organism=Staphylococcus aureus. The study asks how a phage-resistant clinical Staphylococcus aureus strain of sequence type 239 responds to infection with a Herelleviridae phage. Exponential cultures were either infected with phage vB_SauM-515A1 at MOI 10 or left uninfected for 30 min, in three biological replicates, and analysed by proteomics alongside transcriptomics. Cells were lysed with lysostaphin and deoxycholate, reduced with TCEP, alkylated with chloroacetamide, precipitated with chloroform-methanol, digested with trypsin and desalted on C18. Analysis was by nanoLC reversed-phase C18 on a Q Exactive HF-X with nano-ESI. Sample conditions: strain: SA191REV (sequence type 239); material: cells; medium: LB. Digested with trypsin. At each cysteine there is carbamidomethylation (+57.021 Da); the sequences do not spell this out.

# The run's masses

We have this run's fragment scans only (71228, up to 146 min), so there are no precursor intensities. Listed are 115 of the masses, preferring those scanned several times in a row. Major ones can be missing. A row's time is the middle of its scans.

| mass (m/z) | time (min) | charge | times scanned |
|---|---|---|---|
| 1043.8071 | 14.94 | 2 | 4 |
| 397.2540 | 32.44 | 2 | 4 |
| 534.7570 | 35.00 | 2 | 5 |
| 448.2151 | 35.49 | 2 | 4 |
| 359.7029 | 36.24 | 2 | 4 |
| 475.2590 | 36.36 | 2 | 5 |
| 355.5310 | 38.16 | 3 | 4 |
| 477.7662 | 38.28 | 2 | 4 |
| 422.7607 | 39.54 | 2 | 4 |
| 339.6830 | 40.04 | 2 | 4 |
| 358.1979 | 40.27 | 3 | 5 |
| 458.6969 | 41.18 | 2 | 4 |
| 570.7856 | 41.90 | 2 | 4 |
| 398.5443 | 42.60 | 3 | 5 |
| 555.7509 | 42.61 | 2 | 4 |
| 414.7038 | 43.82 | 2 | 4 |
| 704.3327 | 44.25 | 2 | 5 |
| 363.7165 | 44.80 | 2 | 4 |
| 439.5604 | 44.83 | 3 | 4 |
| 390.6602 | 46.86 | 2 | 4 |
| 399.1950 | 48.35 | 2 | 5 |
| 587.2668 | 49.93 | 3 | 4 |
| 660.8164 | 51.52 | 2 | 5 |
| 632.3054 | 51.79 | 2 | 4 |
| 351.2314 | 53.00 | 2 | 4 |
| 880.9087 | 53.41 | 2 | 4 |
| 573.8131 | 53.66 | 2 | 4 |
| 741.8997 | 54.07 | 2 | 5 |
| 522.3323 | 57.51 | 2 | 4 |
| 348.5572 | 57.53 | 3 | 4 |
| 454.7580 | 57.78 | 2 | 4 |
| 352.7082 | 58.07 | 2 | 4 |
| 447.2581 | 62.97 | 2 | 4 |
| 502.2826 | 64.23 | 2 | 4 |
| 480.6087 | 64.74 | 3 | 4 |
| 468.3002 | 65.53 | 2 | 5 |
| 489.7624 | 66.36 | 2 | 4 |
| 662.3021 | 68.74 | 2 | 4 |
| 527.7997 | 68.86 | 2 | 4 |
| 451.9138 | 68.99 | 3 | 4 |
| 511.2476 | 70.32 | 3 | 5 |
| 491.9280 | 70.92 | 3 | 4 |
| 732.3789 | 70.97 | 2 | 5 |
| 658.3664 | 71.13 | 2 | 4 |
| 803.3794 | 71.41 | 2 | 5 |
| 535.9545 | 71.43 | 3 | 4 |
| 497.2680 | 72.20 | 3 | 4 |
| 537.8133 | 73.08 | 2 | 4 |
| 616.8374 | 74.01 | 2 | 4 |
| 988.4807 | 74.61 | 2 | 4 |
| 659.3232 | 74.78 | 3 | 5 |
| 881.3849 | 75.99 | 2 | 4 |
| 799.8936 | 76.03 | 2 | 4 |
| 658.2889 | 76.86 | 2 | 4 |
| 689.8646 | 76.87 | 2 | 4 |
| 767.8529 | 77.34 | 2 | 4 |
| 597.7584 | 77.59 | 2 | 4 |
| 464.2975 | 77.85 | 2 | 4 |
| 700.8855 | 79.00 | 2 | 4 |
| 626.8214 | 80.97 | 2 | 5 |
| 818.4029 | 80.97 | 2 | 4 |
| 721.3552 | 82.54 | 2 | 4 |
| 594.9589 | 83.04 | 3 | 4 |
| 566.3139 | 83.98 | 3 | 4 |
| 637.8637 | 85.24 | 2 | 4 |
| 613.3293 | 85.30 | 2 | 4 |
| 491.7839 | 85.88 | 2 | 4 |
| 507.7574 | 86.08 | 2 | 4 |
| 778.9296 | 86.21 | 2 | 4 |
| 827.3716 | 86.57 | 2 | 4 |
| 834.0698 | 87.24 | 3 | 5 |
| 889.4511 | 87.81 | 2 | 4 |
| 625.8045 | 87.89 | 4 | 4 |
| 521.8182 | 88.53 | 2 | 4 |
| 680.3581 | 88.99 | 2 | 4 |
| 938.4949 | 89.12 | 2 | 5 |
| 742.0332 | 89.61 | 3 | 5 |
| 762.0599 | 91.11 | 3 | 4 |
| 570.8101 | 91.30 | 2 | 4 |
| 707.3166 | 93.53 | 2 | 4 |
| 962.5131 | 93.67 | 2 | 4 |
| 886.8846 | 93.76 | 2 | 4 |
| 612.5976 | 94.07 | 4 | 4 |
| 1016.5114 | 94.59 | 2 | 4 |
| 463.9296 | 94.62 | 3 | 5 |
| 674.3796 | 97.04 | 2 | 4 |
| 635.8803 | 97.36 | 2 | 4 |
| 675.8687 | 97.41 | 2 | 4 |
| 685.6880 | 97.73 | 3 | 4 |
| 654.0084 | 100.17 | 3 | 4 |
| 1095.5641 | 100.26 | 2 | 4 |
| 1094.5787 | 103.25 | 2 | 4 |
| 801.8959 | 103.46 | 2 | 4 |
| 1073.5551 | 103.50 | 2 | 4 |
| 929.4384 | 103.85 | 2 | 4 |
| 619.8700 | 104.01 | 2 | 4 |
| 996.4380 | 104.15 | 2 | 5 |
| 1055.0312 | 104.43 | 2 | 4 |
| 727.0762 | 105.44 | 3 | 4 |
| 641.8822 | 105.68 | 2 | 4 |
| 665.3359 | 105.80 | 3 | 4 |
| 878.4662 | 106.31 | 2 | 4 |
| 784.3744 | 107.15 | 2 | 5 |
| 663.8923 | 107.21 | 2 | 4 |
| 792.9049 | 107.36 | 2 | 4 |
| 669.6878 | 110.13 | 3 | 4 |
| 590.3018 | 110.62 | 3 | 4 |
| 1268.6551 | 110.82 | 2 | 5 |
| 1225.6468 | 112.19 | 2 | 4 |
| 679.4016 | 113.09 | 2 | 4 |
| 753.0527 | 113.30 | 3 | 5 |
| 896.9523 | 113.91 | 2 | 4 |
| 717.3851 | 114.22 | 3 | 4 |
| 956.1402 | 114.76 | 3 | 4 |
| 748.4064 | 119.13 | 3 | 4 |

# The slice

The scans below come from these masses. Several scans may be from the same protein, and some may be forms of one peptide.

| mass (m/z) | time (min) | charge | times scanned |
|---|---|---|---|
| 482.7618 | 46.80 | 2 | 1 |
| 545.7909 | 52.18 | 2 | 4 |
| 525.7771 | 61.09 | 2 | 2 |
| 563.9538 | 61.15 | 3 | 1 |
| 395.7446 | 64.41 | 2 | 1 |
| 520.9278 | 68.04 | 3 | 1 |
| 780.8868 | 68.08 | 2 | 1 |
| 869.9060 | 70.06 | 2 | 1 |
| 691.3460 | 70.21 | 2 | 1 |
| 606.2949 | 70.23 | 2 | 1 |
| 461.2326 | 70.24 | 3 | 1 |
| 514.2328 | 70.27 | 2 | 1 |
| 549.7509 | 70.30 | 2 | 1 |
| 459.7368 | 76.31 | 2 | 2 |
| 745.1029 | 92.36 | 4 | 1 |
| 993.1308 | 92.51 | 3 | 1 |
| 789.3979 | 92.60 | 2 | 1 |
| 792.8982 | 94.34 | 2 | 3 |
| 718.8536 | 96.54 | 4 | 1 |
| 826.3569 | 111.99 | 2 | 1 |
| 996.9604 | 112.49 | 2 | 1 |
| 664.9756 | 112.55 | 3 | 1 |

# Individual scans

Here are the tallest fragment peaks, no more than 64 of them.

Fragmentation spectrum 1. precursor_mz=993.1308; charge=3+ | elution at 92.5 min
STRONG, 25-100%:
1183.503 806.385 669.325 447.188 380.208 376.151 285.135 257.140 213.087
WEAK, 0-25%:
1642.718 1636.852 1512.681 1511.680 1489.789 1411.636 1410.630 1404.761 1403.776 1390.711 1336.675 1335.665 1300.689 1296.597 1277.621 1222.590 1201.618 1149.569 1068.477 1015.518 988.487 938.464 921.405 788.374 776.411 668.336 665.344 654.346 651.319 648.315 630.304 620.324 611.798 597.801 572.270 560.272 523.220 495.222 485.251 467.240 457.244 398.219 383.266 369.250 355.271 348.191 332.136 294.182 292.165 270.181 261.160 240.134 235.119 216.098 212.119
Matches:
1. HFLSYKPDYAIMTNIDFDHPDYFK	0.99
Peak annotations: 213.087 -> internal PD, 216.098 -> internal TN, 235.119 -> internal HP, 257.140 -> a2, 261.160 -> internal FL, 285.135 -> b2, 292.165 -> internal YK, 294.182 -> y2, 348.191 -> internal FLS, 376.151 -> internal PDY, 380.208 -> b3-H2O, 398.219 -> b3, 447.188 -> internal PDYA, 457.244 -> y3, 467.240 -> b4-H2O, 485.251 -> b4, 523.220 -> internal PDYF, 560.272 -> internal PDYAI, 572.270 -> y4, 611.798 -> b10²⁺, 620.324 -> a5, 630.304 -> b5-H2O, 648.315 -> b5, 651.319 -> y5-H2O, 668.336 -> b11²⁺, 669.325 -> y5, 776.411 -> b6, 788.374 -> y6-H2O, 806.385 -> y6, 921.405 -> y7, 988.487 -> b8, 1068.477 -> y8, 1183.503 -> y9, 1222.590 -> b10, 1296.597 -> y10, 1335.665 -> b11, 1336.675 -> b11 M+1, 1410.630 -> y11, 1411.636 -> y11 M+1, 1511.680 -> y12, 1512.681 -> y12 M+1, 1642.718 -> y13

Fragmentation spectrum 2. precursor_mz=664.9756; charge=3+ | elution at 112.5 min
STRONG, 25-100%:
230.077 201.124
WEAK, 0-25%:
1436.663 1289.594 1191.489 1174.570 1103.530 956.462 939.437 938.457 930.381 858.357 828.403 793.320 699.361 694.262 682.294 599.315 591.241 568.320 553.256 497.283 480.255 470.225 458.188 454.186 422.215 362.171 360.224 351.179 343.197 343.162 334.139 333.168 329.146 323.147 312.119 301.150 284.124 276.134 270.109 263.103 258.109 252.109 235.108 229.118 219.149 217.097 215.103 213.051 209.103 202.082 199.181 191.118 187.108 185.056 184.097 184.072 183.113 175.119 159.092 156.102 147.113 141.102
Matches:
1. DINDVFDAFQEMAHNVK	0.99
Peak annotations: 147.113 -> y1, 187.108 -> internal DV-CO, 201.124 -> a2, 202.082 -> internal ND-CO, 209.103 -> internal AH, 215.103 -> internal DV, 229.118 -> b2, 230.077 -> internal ND, 235.108 -> internal FD-CO, 252.109 -> internal HN, 258.109 -> internal QE, 263.103 -> internal FD, 276.134 -> internal FQ, 323.147 -> internal AHN, 329.146 -> internal NDV, 334.139 -> internal FDA, 343.162 -> b3, 343.197 -> y3-NH3, 351.179 -> internal HNV, 360.224 -> y3, 362.171 -> internal DVF, 422.215 -> internal AHNV, 454.186 -> internal MAHN, 458.188 -> b4, 470.225 -> y8-NH3²⁺, 480.255 -> y4-NH3, 497.283 -> y4, 568.320 -> y5, 699.361 -> y6, 828.403 -> y7, 938.457 -> y8-H2O, 939.437 -> y16²⁺, 956.462 -> y8, 1103.530 -> y9, 1174.570 -> y10, 1289.594 -> y11, 1436.663 -> y12

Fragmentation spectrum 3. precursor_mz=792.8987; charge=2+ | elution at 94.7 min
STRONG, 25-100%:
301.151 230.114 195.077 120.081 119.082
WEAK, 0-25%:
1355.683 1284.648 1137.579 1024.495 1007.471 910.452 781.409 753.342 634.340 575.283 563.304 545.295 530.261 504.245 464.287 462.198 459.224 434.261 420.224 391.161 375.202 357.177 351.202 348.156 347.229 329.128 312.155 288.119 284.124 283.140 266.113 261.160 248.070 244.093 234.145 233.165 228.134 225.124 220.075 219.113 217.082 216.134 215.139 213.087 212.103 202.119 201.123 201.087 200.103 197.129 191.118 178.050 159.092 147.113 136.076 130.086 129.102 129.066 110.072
Matches:
1. TQAFLNEFAESLSK	0.99
Peak annotations: 120.081 -> Imm-F, 129.102 -> y1-H2O, 130.086 -> y1-NH3, 147.113 -> y1, 191.118 -> internal AF-CO, 200.103 -> internal QA, 201.087 -> internal AE, 201.123 -> internal SL, 202.119 -> a2, 212.103 -> b2-H2O, 213.087 -> b2-NH3, 216.134 -> y2-H2O, 217.082 -> internal ES, 219.113 -> internal AF, 228.134 -> internal LN, 230.114 -> b2, 233.165 -> internal FL-CO, 234.145 -> y2, 244.093 -> internal NE, 261.160 -> internal FL, 283.140 -> b3-H2O, 284.124 -> b3-NH3, 288.119 -> internal AES, 301.151 -> b3, 347.229 -> y3, 348.156 -> internal EFA, 357.177 -> internal LNE, 375.202 -> internal FLN, 391.161 -> internal NEF, 434.261 -> y4, 462.198 -> internal NEFA, 504.245 -> internal FLNE, 545.295 -> y5-H2O, 563.304 -> y5, 634.340 -> y6, 781.409 -> y7, 910.452 -> y8, 1007.471 -> y9-NH3, 1024.495 -> y9, 1137.579 -> y10, 1284.648 -> y11, 1355.683 -> y12

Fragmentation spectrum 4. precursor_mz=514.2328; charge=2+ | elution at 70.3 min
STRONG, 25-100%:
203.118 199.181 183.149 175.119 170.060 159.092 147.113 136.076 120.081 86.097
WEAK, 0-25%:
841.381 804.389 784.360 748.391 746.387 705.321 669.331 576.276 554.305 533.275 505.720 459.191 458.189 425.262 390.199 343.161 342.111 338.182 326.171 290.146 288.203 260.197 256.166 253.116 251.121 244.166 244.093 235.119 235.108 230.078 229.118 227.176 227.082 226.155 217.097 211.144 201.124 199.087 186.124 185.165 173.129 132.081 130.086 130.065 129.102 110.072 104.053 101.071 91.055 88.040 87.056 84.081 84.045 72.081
Matches:
1. WGDDEHLR	0.99
Peak annotations: 84.045 -> Imm-E-H2O, 86.097 -> Imm-L/I, 88.040 -> Imm-D, 110.072 -> Imm-H, 159.092 -> Imm-W, 175.119 -> y1, 288.203 -> y2, 425.262 -> y3, 505.720 -> prec-NH3²⁺, 554.305 -> y4, 669.331 -> y5, 784.360 -> y6, 841.381 -> y7

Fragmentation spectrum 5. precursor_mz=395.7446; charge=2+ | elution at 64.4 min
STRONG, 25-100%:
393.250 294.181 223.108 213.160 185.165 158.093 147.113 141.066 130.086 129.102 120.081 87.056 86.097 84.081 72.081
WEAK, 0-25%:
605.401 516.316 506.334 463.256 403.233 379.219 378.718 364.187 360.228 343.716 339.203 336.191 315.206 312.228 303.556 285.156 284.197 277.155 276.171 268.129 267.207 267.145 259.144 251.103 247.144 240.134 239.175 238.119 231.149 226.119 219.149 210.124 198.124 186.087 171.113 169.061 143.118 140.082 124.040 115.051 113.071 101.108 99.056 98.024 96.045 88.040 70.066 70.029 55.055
Matches:
1. NAVVLFK	0.85
Peak annotations: 72.081 -> Imm-V, 84.081 -> Imm-K-NH3, 86.097 -> Imm-L/I, 87.056 -> a1, 101.108 -> Imm-K, 120.081 -> Imm-F, 129.102 -> y1-H2O, 130.086 -> y1-NH3, 143.118 -> internal AV-CO, 147.113 -> y1, 158.093 -> a2, 169.061 -> b2-NH3, 171.113 -> internal AV, 185.165 -> internal VL-CO, 186.087 -> b2, 213.160 -> internal VL, 267.145 -> b3-H2O, 268.129 -> b3-NH3, 276.171 -> y2-H2O, 277.155 -> y2-NH3, 285.156 -> b3, 294.181 -> y2, 312.228 -> internal VVL, 360.228 -> internal VLF, 506.334 -> y4, 605.401 -> y5

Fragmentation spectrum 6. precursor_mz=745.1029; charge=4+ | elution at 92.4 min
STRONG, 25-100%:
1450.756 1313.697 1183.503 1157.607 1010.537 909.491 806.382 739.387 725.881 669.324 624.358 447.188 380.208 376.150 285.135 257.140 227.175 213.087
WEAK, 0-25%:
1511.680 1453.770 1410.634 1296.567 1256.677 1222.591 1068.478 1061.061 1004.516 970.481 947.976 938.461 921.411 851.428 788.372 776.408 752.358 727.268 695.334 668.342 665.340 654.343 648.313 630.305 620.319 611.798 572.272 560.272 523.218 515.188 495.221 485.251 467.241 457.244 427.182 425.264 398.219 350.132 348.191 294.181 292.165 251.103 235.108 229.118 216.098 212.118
Same neutral mass as scan 1, in a different charge state and at about the same time. Recurring here: scan 1's y4, y5, y6, y7, y8, y9, y11 and y12.
Matches:
1. HFLSYKPDYAIMTNIDFDHPDYFK	0.99
Peak annotations: 213.087 -> internal PD, 216.098 -> internal TN, 229.118 -> internal ID, 235.108 -> internal YA, 251.103 -> internal SY, 257.140 -> a2, 285.135 -> b2, 292.165 -> internal YK, 294.181 -> y2, 348.191 -> internal FLS, 350.132 -> internal DYA, 376.150 -> internal PDY, 380.208 -> b3-H2O, 398.219 -> b3, 447.188 -> internal PDYA, 457.244 -> y3, 467.241 -> b4-H2O, 485.251 -> b4, 515.188 -> internal DFDH, 523.218 -> internal PDYF, 560.272 -> internal PDYAI, 572.272 -> y4, 611.798 -> b10²⁺, 620.319 -> a5, 630.305 -> b5-H2O, 648.313 -> b5, 668.342 -> b11²⁺, 669.324 -> y5, 776.408 -> b6, 788.372 -> y6-H2O, 806.382 -> y6, 921.411 -> y7, 970.481 -> b8-H2O, 1068.478 -> y8, 1183.503 -> y9, 1222.591 -> b10, 1410.634 -> y11, 1511.680 -> y12
Another precursor seems to contribute: ILLDESIHGVFTGLDAQHLR/3 at m/z 745.40, with 227.175 -> b2, 425.264 -> y3, 624.358 -> y5, 739.387 -> y6, 909.491 -> y8, 1010.537 -> y9, 1157.607 -> y10, 1256.677 -> y11, 1313.697 -> y12, 1450.756 -> y13

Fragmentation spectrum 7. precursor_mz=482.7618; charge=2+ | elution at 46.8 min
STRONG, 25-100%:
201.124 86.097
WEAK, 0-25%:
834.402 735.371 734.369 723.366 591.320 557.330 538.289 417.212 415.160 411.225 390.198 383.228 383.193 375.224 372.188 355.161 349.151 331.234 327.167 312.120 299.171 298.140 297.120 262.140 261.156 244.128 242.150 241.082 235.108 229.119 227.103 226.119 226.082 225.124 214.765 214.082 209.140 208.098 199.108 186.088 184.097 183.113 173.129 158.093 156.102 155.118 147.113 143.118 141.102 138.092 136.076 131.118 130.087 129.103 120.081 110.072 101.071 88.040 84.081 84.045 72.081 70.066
Matches:
1. LQNAYLDK	0.90
Peak annotations: 84.045 -> Imm-Q-NH3, 84.081 -> Imm-K-NH3, 86.097 -> Imm-L/I, 88.040 -> Imm-D, 101.071 -> Imm-Q, 129.103 -> y1-H2O, 130.087 -> y1-NH3, 136.076 -> Imm-Y, 147.113 -> y1, 225.124 -> b2-NH3, 242.150 -> b2, 244.128 -> y2-H2O, 262.140 -> y2, 349.151 -> internal NAY, 375.224 -> y3, 417.212 -> y7-H2O²⁺, 538.289 -> y4, 591.320 -> y5-H2O, 723.366 -> y6, 834.402 -> y7-NH3

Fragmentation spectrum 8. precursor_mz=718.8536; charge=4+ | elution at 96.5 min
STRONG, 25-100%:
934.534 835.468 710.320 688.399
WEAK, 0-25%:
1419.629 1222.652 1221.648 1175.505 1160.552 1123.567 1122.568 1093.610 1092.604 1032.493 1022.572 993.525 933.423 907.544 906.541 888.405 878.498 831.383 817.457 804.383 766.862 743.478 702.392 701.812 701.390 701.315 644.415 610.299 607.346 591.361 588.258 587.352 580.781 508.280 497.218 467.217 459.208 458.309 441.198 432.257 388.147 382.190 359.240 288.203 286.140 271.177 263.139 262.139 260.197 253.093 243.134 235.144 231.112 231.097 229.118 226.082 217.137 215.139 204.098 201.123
Matches:
1. IMHDLGHEVQGSDIENYVFTEVALR	0.99
Peak annotations: 201.123 -> internal DL-CO, 215.139 -> internal IE-CO, 217.137 -> a2, 229.118 -> internal DL, 231.097 -> internal TE, 235.144 -> internal YV-CO, 243.134 -> internal IE, 253.093 -> internal HD, 263.139 -> internal YV, 271.177 -> y2-NH3, 286.140 -> internal DLG, 288.203 -> y2, 359.240 -> y3, 382.190 -> b3, 388.147 -> internal QGSD, 458.309 -> y4, 467.217 -> b8²⁺, 497.218 -> b4, 580.781 -> b10²⁺, 587.352 -> y5, 610.299 -> b5, 688.399 -> y6, 701.315 -> b13-H2O²⁺, 701.812 -> b13-NH3²⁺, 710.320 -> b13²⁺, 766.862 -> b14²⁺, 804.383 -> b7, 817.457 -> y7-H2O, 831.383 -> b15²⁺, 835.468 -> y7, 888.405 -> b16²⁺, 933.423 -> b8, 934.534 -> y8, 1032.493 -> b9, 1160.552 -> b10, 1419.629 -> b13

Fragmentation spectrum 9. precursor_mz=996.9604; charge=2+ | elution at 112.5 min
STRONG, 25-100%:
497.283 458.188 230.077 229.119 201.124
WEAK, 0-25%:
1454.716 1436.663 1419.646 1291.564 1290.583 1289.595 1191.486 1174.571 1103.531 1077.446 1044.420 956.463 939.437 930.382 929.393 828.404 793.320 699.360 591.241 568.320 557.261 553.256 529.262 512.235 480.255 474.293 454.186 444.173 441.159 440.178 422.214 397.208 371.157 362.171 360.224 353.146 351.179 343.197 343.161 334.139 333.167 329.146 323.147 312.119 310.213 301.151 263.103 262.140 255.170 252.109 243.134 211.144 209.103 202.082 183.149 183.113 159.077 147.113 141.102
The same neutral mass as scan 2, at another charge and at about the same time. Recurring here: that scan's y5, y6, y7, y8, y9, y10, y11 and y12.
Matches:
1. DINDVFDAFQEMAHNVK	0.99
Peak annotations: 147.113 -> y1, 201.124 -> a2, 202.082 -> internal ND-CO, 209.103 -> internal AH, 229.119 -> b2, 230.077 -> internal ND, 252.109 -> internal HN, 263.103 -> internal FD, 323.147 -> internal AHN, 329.146 -> internal NDV, 334.139 -> internal FDA, 343.161 -> b3, 343.197 -> y3-NH3, 351.179 -> internal HNV, 360.224 -> y3, 362.171 -> internal DVF, 422.214 -> internal AHNV, 440.178 -> b4-H2O, 441.159 -> b4-NH3, 454.186 -> internal MAHN, 458.188 -> b4, 480.255 -> y4-NH3, 497.283 -> y4, 529.262 -> a5, 557.261 -> b5, 568.320 -> y5, 699.360 -> y6, 828.404 -> y7, 956.463 -> y8, 1103.531 -> y9, 1174.571 -> y10, 1289.595 -> y11, 1419.646 -> y12-NH3, 1436.663 -> y12

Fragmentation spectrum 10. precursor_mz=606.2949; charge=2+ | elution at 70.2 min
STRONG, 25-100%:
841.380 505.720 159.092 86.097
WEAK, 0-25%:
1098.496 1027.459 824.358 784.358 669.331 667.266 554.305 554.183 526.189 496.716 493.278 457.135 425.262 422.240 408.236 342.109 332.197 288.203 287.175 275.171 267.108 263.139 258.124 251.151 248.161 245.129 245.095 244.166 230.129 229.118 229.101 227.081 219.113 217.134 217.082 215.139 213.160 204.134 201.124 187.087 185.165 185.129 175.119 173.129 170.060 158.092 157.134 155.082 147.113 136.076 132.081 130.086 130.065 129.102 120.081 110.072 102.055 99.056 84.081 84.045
Against scan 4, this peptide measures about 184.12 Da heavier. The peaks in common include scan 4's y1, y2, y3, y4, y5, y6 and y7.
Matches:
1. IAWGDDEHLR	0.99
Peak annotations: 84.045 -> Imm-E-H2O, 86.097 -> Imm-L/I, 102.055 -> Imm-E, 110.072 -> Imm-H, 157.134 -> a2, 158.092 -> y1-NH3, 159.092 -> Imm-W, 175.119 -> y1, 185.129 -> b2, 230.129 -> internal AW-CO, 251.151 -> internal HL, 258.124 -> internal AW, 267.108 -> internal EH, 288.203 -> y2, 408.236 -> y3-NH3, 425.262 -> y3, 505.720 -> y8-NH3²⁺, 554.305 -> y4, 669.331 -> y5, 784.358 -> y6, 824.358 -> y7-NH3, 841.380 -> y7, 1027.459 -> y8, 1098.496 -> y9

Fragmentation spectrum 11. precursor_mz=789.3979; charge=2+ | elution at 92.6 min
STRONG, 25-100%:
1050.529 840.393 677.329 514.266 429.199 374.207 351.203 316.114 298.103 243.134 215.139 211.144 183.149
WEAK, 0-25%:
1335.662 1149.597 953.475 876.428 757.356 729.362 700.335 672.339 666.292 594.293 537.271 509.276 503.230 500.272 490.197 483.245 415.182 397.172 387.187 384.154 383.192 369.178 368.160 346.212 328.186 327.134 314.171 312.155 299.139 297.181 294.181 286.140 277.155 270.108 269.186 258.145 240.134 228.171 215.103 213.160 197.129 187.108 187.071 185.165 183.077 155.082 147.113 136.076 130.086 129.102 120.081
Matches:
1. IEADVPIYYYGFK	0.99
Peak annotations: 120.081 -> Imm-F, 129.102 -> y1-H2O, 130.086 -> y1-NH3, 136.076 -> Imm-Y, 147.113 -> y1, 183.149 -> internal PI-CO, 187.071 -> internal AD, 187.108 -> internal DV-CO, 197.129 -> internal VP, 211.144 -> internal PI, 215.103 -> internal DV, 215.139 -> a2, 243.134 -> b2, 277.155 -> y2-NH3, 286.140 -> internal ADV, 294.181 -> y2, 298.103 -> internal EAD-H2O, 299.139 -> internal YY-CO, 312.155 -> internal DVP, 314.171 -> b3, 316.114 -> internal EAD, 327.134 -> internal YY, 351.203 -> y3, 368.160 -> internal YGF, 374.207 -> internal PIY, 383.192 -> internal ADVP, 384.154 -> internal YYG, 415.182 -> internal EADV, 429.199 -> b4, 490.197 -> internal YYY, 514.266 -> y4, 537.271 -> internal PIYY, 677.329 -> y5, 700.335 -> internal PIYYY, 757.356 -> internal PIYYYG, 840.393 -> y6, 953.475 -> y7, 1050.529 -> y8, 1149.597 -> y9, 1335.662 -> y11

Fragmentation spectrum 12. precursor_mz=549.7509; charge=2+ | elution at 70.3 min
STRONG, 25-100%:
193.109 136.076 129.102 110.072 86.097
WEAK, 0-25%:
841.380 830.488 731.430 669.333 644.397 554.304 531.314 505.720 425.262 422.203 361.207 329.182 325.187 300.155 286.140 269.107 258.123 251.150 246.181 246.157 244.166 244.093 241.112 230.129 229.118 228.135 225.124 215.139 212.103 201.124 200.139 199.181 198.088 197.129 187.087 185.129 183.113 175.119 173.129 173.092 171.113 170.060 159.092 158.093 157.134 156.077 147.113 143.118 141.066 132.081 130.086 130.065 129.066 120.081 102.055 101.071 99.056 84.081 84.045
Compared with scan 4, this peptide measures about 71.04 Da heavier. The peaks in common include scan 4's y1, y3, y4, y5 and y7.
Matches:
1. AWGDDEHLR	0.75
Peak annotations: 84.045 -> Imm-E-H2O, 86.097 -> Imm-L/I, 102.055 -> Imm-E, 110.072 -> Imm-H, 158.093 -> y1-NH3, 159.092 -> Imm-W, 175.119 -> y1, 230.129 -> a2, 258.123 -> b2, 425.262 -> y3, 505.720 -> y8-NH3²⁺, 554.304 -> y4, 669.333 -> y5, 841.380 -> y7

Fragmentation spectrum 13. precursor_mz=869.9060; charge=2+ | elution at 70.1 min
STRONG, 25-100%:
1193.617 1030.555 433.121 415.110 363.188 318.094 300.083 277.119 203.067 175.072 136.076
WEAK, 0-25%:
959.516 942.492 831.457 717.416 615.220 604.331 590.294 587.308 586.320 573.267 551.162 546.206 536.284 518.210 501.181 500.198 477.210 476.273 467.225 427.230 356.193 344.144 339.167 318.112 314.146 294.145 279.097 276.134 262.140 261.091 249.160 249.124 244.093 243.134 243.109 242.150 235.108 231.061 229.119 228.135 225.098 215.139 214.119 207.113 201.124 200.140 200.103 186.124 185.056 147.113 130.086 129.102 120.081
Matches:
1. DSDDIYAQNIQITDK	0.99
Peak annotations: 129.102 -> y1-H2O, 130.086 -> y1-NH3, 136.076 -> Imm-Y, 147.113 -> y1, 175.072 -> a2, 185.056 -> b2-H2O, 200.103 -> internal AQ, 200.140 -> internal NI-CO, 201.124 -> internal DI-CO, 203.067 -> b2, 207.113 -> internal YA-CO, 215.139 -> internal IT, 228.135 -> internal NI, 229.119 -> internal DI, 231.061 -> internal DD, 235.108 -> internal YA, 242.150 -> internal IQ, 243.109 -> internal QN, 262.140 -> y2, 300.083 -> b3-H2O, 314.146 -> internal AQN, 318.094 -> b3, 344.144 -> internal DDI, 356.193 -> internal QNI, 363.188 -> y3, 415.110 -> b4-H2O, 427.230 -> internal AQNI, 433.121 -> b4, 476.273 -> y4, 477.210 -> internal YAQN, 518.210 -> a5, 546.206 -> b5, 586.320 -> y5-H2O, 587.308 -> y5-NH3, 604.331 -> y5, 717.416 -> y6, 831.457 -> y7, 942.492 -> y8-NH3, 959.516 -> y8, 1030.555 -> y9, 1193.617 -> y10

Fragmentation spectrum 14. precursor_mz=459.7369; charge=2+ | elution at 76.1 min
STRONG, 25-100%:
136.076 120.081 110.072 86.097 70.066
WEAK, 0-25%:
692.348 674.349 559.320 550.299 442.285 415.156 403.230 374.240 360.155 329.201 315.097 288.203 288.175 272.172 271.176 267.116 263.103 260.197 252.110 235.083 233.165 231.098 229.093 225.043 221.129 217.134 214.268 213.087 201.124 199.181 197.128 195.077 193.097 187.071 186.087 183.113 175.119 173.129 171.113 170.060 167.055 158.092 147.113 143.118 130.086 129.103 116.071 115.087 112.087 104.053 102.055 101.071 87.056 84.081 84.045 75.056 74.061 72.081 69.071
Matches:
1. PFDANNIK	0.60
Peak annotations: 70.066 -> Imm-P, 84.081 -> Imm-K-NH3, 86.097 -> Imm-L/I, 87.056 -> Imm-N, 120.081 -> Imm-F, 129.103 -> y1-H2O, 130.086 -> y1-NH3, 147.113 -> y1, 158.092 -> internal AN-CO, 186.087 -> internal AN, 187.071 -> internal DA, 217.134 -> a2, 229.093 -> internal NN, 260.197 -> y2, 263.103 -> internal FD, 360.155 -> b3, 374.240 -> y3, 415.156 -> internal DANN, 559.320 -> y5, 674.349 -> y6

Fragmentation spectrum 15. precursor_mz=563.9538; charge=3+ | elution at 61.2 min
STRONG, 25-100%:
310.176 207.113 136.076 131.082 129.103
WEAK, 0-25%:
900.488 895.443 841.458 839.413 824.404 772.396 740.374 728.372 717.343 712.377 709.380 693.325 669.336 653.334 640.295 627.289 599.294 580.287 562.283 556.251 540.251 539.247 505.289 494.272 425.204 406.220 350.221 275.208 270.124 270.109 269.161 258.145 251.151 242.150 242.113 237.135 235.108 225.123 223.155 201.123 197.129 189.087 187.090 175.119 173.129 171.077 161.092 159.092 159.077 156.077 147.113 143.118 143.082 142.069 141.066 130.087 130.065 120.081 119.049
Matches:
1. TSTTGLLSHVMN[Deamidated]GDKK	0.80
Peak annotations: 129.103 -> y1-H2O, 130.087 -> y1-NH3, 147.113 -> y1, 161.092 -> a2, 171.077 -> b2-H2O, 189.087 -> b2, 275.208 -> y2, 562.283 -> y5, 693.325 -> y6

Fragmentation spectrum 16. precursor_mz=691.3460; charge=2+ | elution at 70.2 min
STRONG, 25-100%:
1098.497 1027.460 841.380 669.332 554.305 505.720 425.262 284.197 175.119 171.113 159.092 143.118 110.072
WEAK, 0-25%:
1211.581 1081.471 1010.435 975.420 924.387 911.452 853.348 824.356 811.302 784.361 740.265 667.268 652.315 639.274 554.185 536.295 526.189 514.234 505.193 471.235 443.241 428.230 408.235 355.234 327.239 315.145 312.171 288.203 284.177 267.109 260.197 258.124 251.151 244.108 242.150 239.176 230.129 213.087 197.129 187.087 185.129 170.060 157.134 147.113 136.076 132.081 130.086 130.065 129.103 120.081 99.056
Against scan 10, this peptide measures about 170.10 Da heavier. Shared peaks include scan 10's y2, y3, y4, y5, y6, y7, y8 and y9. Shifted by that mass: that scan's b2 to 355.234 (b4 here).
Matches:
1. GIIAWGDDEHLR	0.99
Peak annotations: 110.072 -> Imm-H, 143.118 -> a2, 157.134 -> internal IA-CO, 159.092 -> Imm-W, 171.113 -> b2, 175.119 -> y1, 185.129 -> internal IA, 230.129 -> internal AW-CO, 244.108 -> internal WG, 251.151 -> internal HL, 258.124 -> internal AW, 267.109 -> internal EH, 284.197 -> b3, 288.203 -> y2, 315.145 -> internal AWG, 327.239 -> a4, 355.234 -> b4, 408.235 -> y3-NH3, 425.262 -> y3, 428.230 -> internal IAWG, 505.720 -> y8-NH3²⁺, 514.234 -> y8²⁺, 536.295 -> y4-H2O, 554.305 -> y4, 669.332 -> y5, 784.361 -> y6, 824.356 -> y7-NH3, 841.380 -> y7, 1010.435 -> y8-NH3, 1027.460 -> y8, 1081.471 -> y9-NH3, 1098.497 -> y9, 1211.581 -> y10

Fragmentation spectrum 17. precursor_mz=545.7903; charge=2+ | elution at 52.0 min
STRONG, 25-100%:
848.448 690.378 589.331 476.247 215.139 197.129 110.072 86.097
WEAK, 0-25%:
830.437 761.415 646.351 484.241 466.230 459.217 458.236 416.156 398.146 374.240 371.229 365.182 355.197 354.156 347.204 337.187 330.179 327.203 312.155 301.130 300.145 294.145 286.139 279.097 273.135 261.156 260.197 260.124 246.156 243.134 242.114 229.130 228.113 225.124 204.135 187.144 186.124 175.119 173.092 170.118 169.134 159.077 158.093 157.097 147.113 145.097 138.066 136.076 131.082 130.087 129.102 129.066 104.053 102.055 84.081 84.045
Matches:
1. EISATIETAR	0.99
Peak annotations: 84.045 -> Imm-E-H2O, 86.097 -> Imm-L/I, 102.055 -> a1, 131.082 -> internal SA-CO, 145.097 -> internal AT-CO, 158.093 -> y1-NH3, 159.077 -> internal SA, 173.092 -> internal AT, 175.119 -> y1, 215.139 -> a2, 225.124 -> b2-H2O, 229.130 -> y2-NH3, 242.114 -> internal SAT-H2O, 243.134 -> b2, 246.156 -> y2, 260.124 -> internal SAT, 312.155 -> b3-H2O, 330.179 -> y3-NH3, 347.204 -> y3, 458.236 -> y4-H2O, 459.217 -> y4-NH3, 476.247 -> y4, 484.241 -> b5-H2O, 589.331 -> y5, 690.378 -> y6, 761.415 -> y7, 830.437 -> y8-H2O, 848.448 -> y8

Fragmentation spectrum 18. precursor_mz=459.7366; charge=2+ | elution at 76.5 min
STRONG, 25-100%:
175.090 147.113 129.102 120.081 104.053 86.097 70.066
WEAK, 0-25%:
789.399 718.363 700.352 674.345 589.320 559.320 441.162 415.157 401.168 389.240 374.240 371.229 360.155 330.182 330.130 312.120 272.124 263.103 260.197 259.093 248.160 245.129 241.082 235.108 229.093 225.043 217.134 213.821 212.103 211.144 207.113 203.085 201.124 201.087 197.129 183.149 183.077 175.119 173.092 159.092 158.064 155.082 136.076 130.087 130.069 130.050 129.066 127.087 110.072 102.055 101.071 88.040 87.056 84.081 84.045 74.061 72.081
Matches:
1. PFDANNIK	0.60
Peak annotations: 70.066 -> Imm-P, 84.081 -> Imm-K-NH3, 86.097 -> Imm-L/I, 87.056 -> Imm-N, 88.040 -> Imm-D, 120.081 -> Imm-F, 129.102 -> y1-H2O, 130.087 -> y1-NH3, 147.113 -> y1, 217.134 -> a2, 245.129 -> b2, 260.197 -> y2, 360.155 -> b3, 374.240 -> y3, 415.157 -> internal DANN, 559.320 -> y5, 674.345 -> y6

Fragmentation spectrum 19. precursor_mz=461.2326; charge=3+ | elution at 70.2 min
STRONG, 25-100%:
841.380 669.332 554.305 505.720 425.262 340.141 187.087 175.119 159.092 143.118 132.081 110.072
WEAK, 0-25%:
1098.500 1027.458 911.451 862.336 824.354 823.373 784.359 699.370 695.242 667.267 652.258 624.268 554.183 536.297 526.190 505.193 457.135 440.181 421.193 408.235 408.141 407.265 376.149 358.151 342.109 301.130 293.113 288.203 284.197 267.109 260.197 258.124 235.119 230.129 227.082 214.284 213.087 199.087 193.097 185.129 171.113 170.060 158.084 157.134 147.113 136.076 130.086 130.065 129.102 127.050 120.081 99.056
Same neutral mass as scan 16, in a different charge state and at about the same time. Shared peaks include scan 16's y2, y3, y4, y5, y6, y7, y8 and y9.
Matches:
1. GIIAWGDDEHLR	0.99
Peak annotations: 110.072 -> Imm-H, 143.118 -> a2, 157.134 -> internal IA-CO, 159.092 -> Imm-W, 171.113 -> b2, 175.119 -> y1, 185.129 -> internal IA, 230.129 -> internal AW-CO, 258.124 -> internal AW, 267.109 -> internal EH, 284.197 -> b3, 288.203 -> y2, 408.235 -> y3-NH3, 421.193 -> y7²⁺, 425.262 -> y3, 505.720 -> y8-NH3²⁺, 536.297 -> y4-H2O, 554.305 -> y4, 669.332 -> y5, 784.359 -> y6, 823.373 -> y7-H2O, 824.354 -> y7-NH3, 841.380 -> y7, 1027.458 -> y8, 1098.500 -> y9

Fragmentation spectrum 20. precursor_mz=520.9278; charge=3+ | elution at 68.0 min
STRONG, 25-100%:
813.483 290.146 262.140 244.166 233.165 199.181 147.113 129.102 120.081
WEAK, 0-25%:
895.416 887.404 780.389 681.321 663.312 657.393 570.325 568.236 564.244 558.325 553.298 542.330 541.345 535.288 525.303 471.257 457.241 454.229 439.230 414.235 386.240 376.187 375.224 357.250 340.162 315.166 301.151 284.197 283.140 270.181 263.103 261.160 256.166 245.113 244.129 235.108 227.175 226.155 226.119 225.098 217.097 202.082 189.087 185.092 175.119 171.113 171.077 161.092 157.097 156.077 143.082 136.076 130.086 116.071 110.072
Matches:
1. TSTTGLLSHVMNGDK	0.90
Peak annotations: 110.072 -> Imm-H, 129.102 -> y1-H2O, 130.086 -> y1-NH3, 147.113 -> y1, 161.092 -> a2, 171.077 -> b2-H2O, 189.087 -> b2, 244.129 -> y2-H2O, 245.113 -> y2-NH3, 262.140 -> y2, 301.151 -> y3-H2O, 564.244 -> y5, 663.312 -> y6, 887.404 -> y8
Another precursor seems to contribute: IIGVVSNIPK/2 at m/z 520.33, with 227.175 -> b2, 244.166 -> y2, 284.197 -> b3, 357.250 -> y3, 558.325 -> y5, 657.393 -> y6, 813.483 -> y8

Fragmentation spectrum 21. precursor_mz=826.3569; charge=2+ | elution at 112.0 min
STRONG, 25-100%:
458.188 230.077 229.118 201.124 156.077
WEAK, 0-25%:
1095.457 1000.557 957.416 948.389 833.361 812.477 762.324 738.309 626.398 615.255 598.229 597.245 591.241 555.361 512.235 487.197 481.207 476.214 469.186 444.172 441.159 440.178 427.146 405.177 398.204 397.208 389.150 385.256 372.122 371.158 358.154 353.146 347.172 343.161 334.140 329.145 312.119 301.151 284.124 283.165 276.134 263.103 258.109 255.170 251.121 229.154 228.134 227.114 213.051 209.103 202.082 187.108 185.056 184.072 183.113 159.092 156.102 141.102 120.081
Compared with scan 2, the neutral mass is about 341.21 Da lighter. The peaks in common include scan 2's b2, b3 and b4. Shifted by that mass: that scan's y4 to 156.077 (y1 here), y5 to 227.114 (y2 here), y6 to 358.154 (y3 here), y7 to 487.197 (y4 here), y8 to 615.255 (y5 here).
Matches:
1. DINDVFDAFQEMAH	0.99
Peak annotations: 120.081 -> Imm-F, 156.077 -> y1, 201.124 -> a2, 202.082 -> internal ND-CO, 209.103 -> y2-H2O, 227.114 -> y2, 228.134 -> internal IN, 229.118 -> b2, 230.077 -> internal ND, 258.109 -> internal QE, 263.103 -> internal FD, 276.134 -> internal FQ, 329.145 -> internal NDV, 334.140 -> internal FDA, 343.161 -> b3, 347.172 -> internal AFQ, 358.154 -> y3, 389.150 -> internal QEM, 405.177 -> internal FQE, 440.178 -> b4-H2O, 441.159 -> b4-NH3, 458.188 -> b4, 469.186 -> y4-H2O, 476.214 -> internal NDVF, 481.207 -> internal FDAF, 487.197 -> y4, 597.245 -> y5-H2O, 598.229 -> y5-NH3, 615.255 -> y5, 762.324 -> y6, 833.361 -> y7, 948.389 -> y8, 1095.457 -> y9

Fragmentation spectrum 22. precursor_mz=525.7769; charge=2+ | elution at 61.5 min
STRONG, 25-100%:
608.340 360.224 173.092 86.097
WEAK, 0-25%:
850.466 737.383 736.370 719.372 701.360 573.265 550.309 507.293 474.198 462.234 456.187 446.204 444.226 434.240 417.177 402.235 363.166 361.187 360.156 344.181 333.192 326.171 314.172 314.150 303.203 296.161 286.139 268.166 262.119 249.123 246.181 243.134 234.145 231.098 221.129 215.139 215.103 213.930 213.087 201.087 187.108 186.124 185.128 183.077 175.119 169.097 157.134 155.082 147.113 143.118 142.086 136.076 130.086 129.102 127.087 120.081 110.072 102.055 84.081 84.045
Matches:
1. EALETFGGVK	0.99
Peak annotations: 84.045 -> Imm-E-H2O, 84.081 -> Imm-K-NH3, 86.097 -> Imm-L/I, 102.055 -> a1, 120.081 -> Imm-F, 129.102 -> y1-H2O, 130.086 -> y1-NH3, 147.113 -> y1, 157.134 -> internal AL-CO, 173.092 -> a2, 183.077 -> b2-H2O, 185.128 -> internal AL, 201.087 -> b2, 213.087 -> internal ET-H2O, 215.139 -> internal LE-CO, 221.129 -> internal TF-CO, 231.098 -> internal ET, 243.134 -> internal LE, 246.181 -> y2, 249.123 -> internal TF, 262.119 -> internal FGG, 296.161 -> b3-H2O, 303.203 -> y3, 314.172 -> b3, 326.171 -> internal LET-H2O, 344.181 -> internal LET, 360.224 -> y4, 361.187 -> internal FGGV, 363.166 -> internal TFGG, 507.293 -> y5, 608.340 -> y6, 719.372 -> y7-H2O, 737.383 -> y7, 850.466 -> y8

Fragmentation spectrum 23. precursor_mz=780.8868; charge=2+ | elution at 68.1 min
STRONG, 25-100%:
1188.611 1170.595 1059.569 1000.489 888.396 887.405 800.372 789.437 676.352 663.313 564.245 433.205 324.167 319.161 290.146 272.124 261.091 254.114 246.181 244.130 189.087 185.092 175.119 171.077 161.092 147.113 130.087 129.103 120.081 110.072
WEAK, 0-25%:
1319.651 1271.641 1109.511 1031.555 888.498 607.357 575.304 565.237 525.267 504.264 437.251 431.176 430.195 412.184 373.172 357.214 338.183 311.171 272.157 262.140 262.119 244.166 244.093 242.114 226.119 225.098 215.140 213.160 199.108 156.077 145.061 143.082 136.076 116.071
Same neutral mass as scan 20, at another charge and at about the same time. Shared peaks include scan 20's b2, y1, y2, y5, y6 and y8.
Matches:
1. TSTTGLLSHVMNGDK	0.99
Peak annotations: 110.072 -> Imm-H, 129.103 -> y1-H2O, 130.087 -> y1-NH3, 147.113 -> y1, 161.092 -> a2, 171.077 -> b2-H2O, 189.087 -> b2, 225.098 -> internal SH, 244.130 -> y2-H2O, 262.140 -> y2, 272.124 -> b3-H2O, 319.161 -> y3, 324.167 -> internal SHV, 338.183 -> internal LSH, 373.172 -> b4-H2O, 430.195 -> b5-H2O, 433.205 -> y4, 437.251 -> internal LSHV, 564.245 -> y5, 663.313 -> y6, 800.372 -> y7, 887.405 -> y8, 1000.489 -> y9, 1170.595 -> y11, 1271.641 -> y12

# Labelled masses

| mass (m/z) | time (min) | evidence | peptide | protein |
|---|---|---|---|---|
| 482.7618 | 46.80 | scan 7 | LQNAYLDK | murC |
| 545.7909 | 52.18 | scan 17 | EISATIETAR | murC |
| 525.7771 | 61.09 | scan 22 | EALETFGGVK | murC |
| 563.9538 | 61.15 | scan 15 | TSTTGLLSHVMN[Deamidated]GDKK (uncertain) | murC, if the peptide is right |
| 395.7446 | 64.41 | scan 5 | NAVVLFK | murC |
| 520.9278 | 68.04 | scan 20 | TSTTGLLSHVMNGDK | murC |
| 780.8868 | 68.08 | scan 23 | TSTTGLLSHVMNGDK | murC |
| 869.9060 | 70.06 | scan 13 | DSDDIYAQNIQITDK | murC |
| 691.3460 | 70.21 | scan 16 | GIIAWGDDEHLR | murC |
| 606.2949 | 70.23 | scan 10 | IAWGDDEHLR | murC |
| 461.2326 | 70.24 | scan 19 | GIIAWGDDEHLR | murC |
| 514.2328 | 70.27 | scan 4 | WGDDEHLR | murC |
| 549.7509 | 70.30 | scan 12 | AWGDDEHLR (uncertain) | murC, if the peptide is right |
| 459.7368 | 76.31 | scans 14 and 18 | PFDANNIK (uncertain) | murC, if the peptide is right |
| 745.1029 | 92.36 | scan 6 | HFLSYKPDYAIMTNIDFDHPDYFK | murC |
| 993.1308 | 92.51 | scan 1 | HFLSYKPDYAIMTNIDFDHPDYFK | murC |
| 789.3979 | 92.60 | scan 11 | IEADVPIYYYGFK | murC |
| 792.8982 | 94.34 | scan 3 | TQAFLNEFAESLSK | murC |
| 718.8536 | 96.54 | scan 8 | IMHDLGHEVQGSDIENYVFTEVALR | murC |
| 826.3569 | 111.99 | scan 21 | DINDVFDAFQEMAH | murC |
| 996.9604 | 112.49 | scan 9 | DINDVFDAFQEMAHNVK | murC |
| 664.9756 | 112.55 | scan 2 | DINDVFDAFQEMAHNVK | murC |

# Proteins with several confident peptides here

- Scans 1, 2, 3, 4, 5, 6, 7, 8, 9, 10, 11, 13, 16, 17, 19, 20, 21, 22 and 23: 15 peptides of UDP-N-acetylmuramate--L-alanine ligase (murC, O31211). These scans cover residues 20-44, 113-127, 157-197, 199-210, 212-239, 287-296, 319-328, 348-361, 409-415 and 423-430 of its 437 residues. Scans 12, 14, 15 and 18 may belong here too.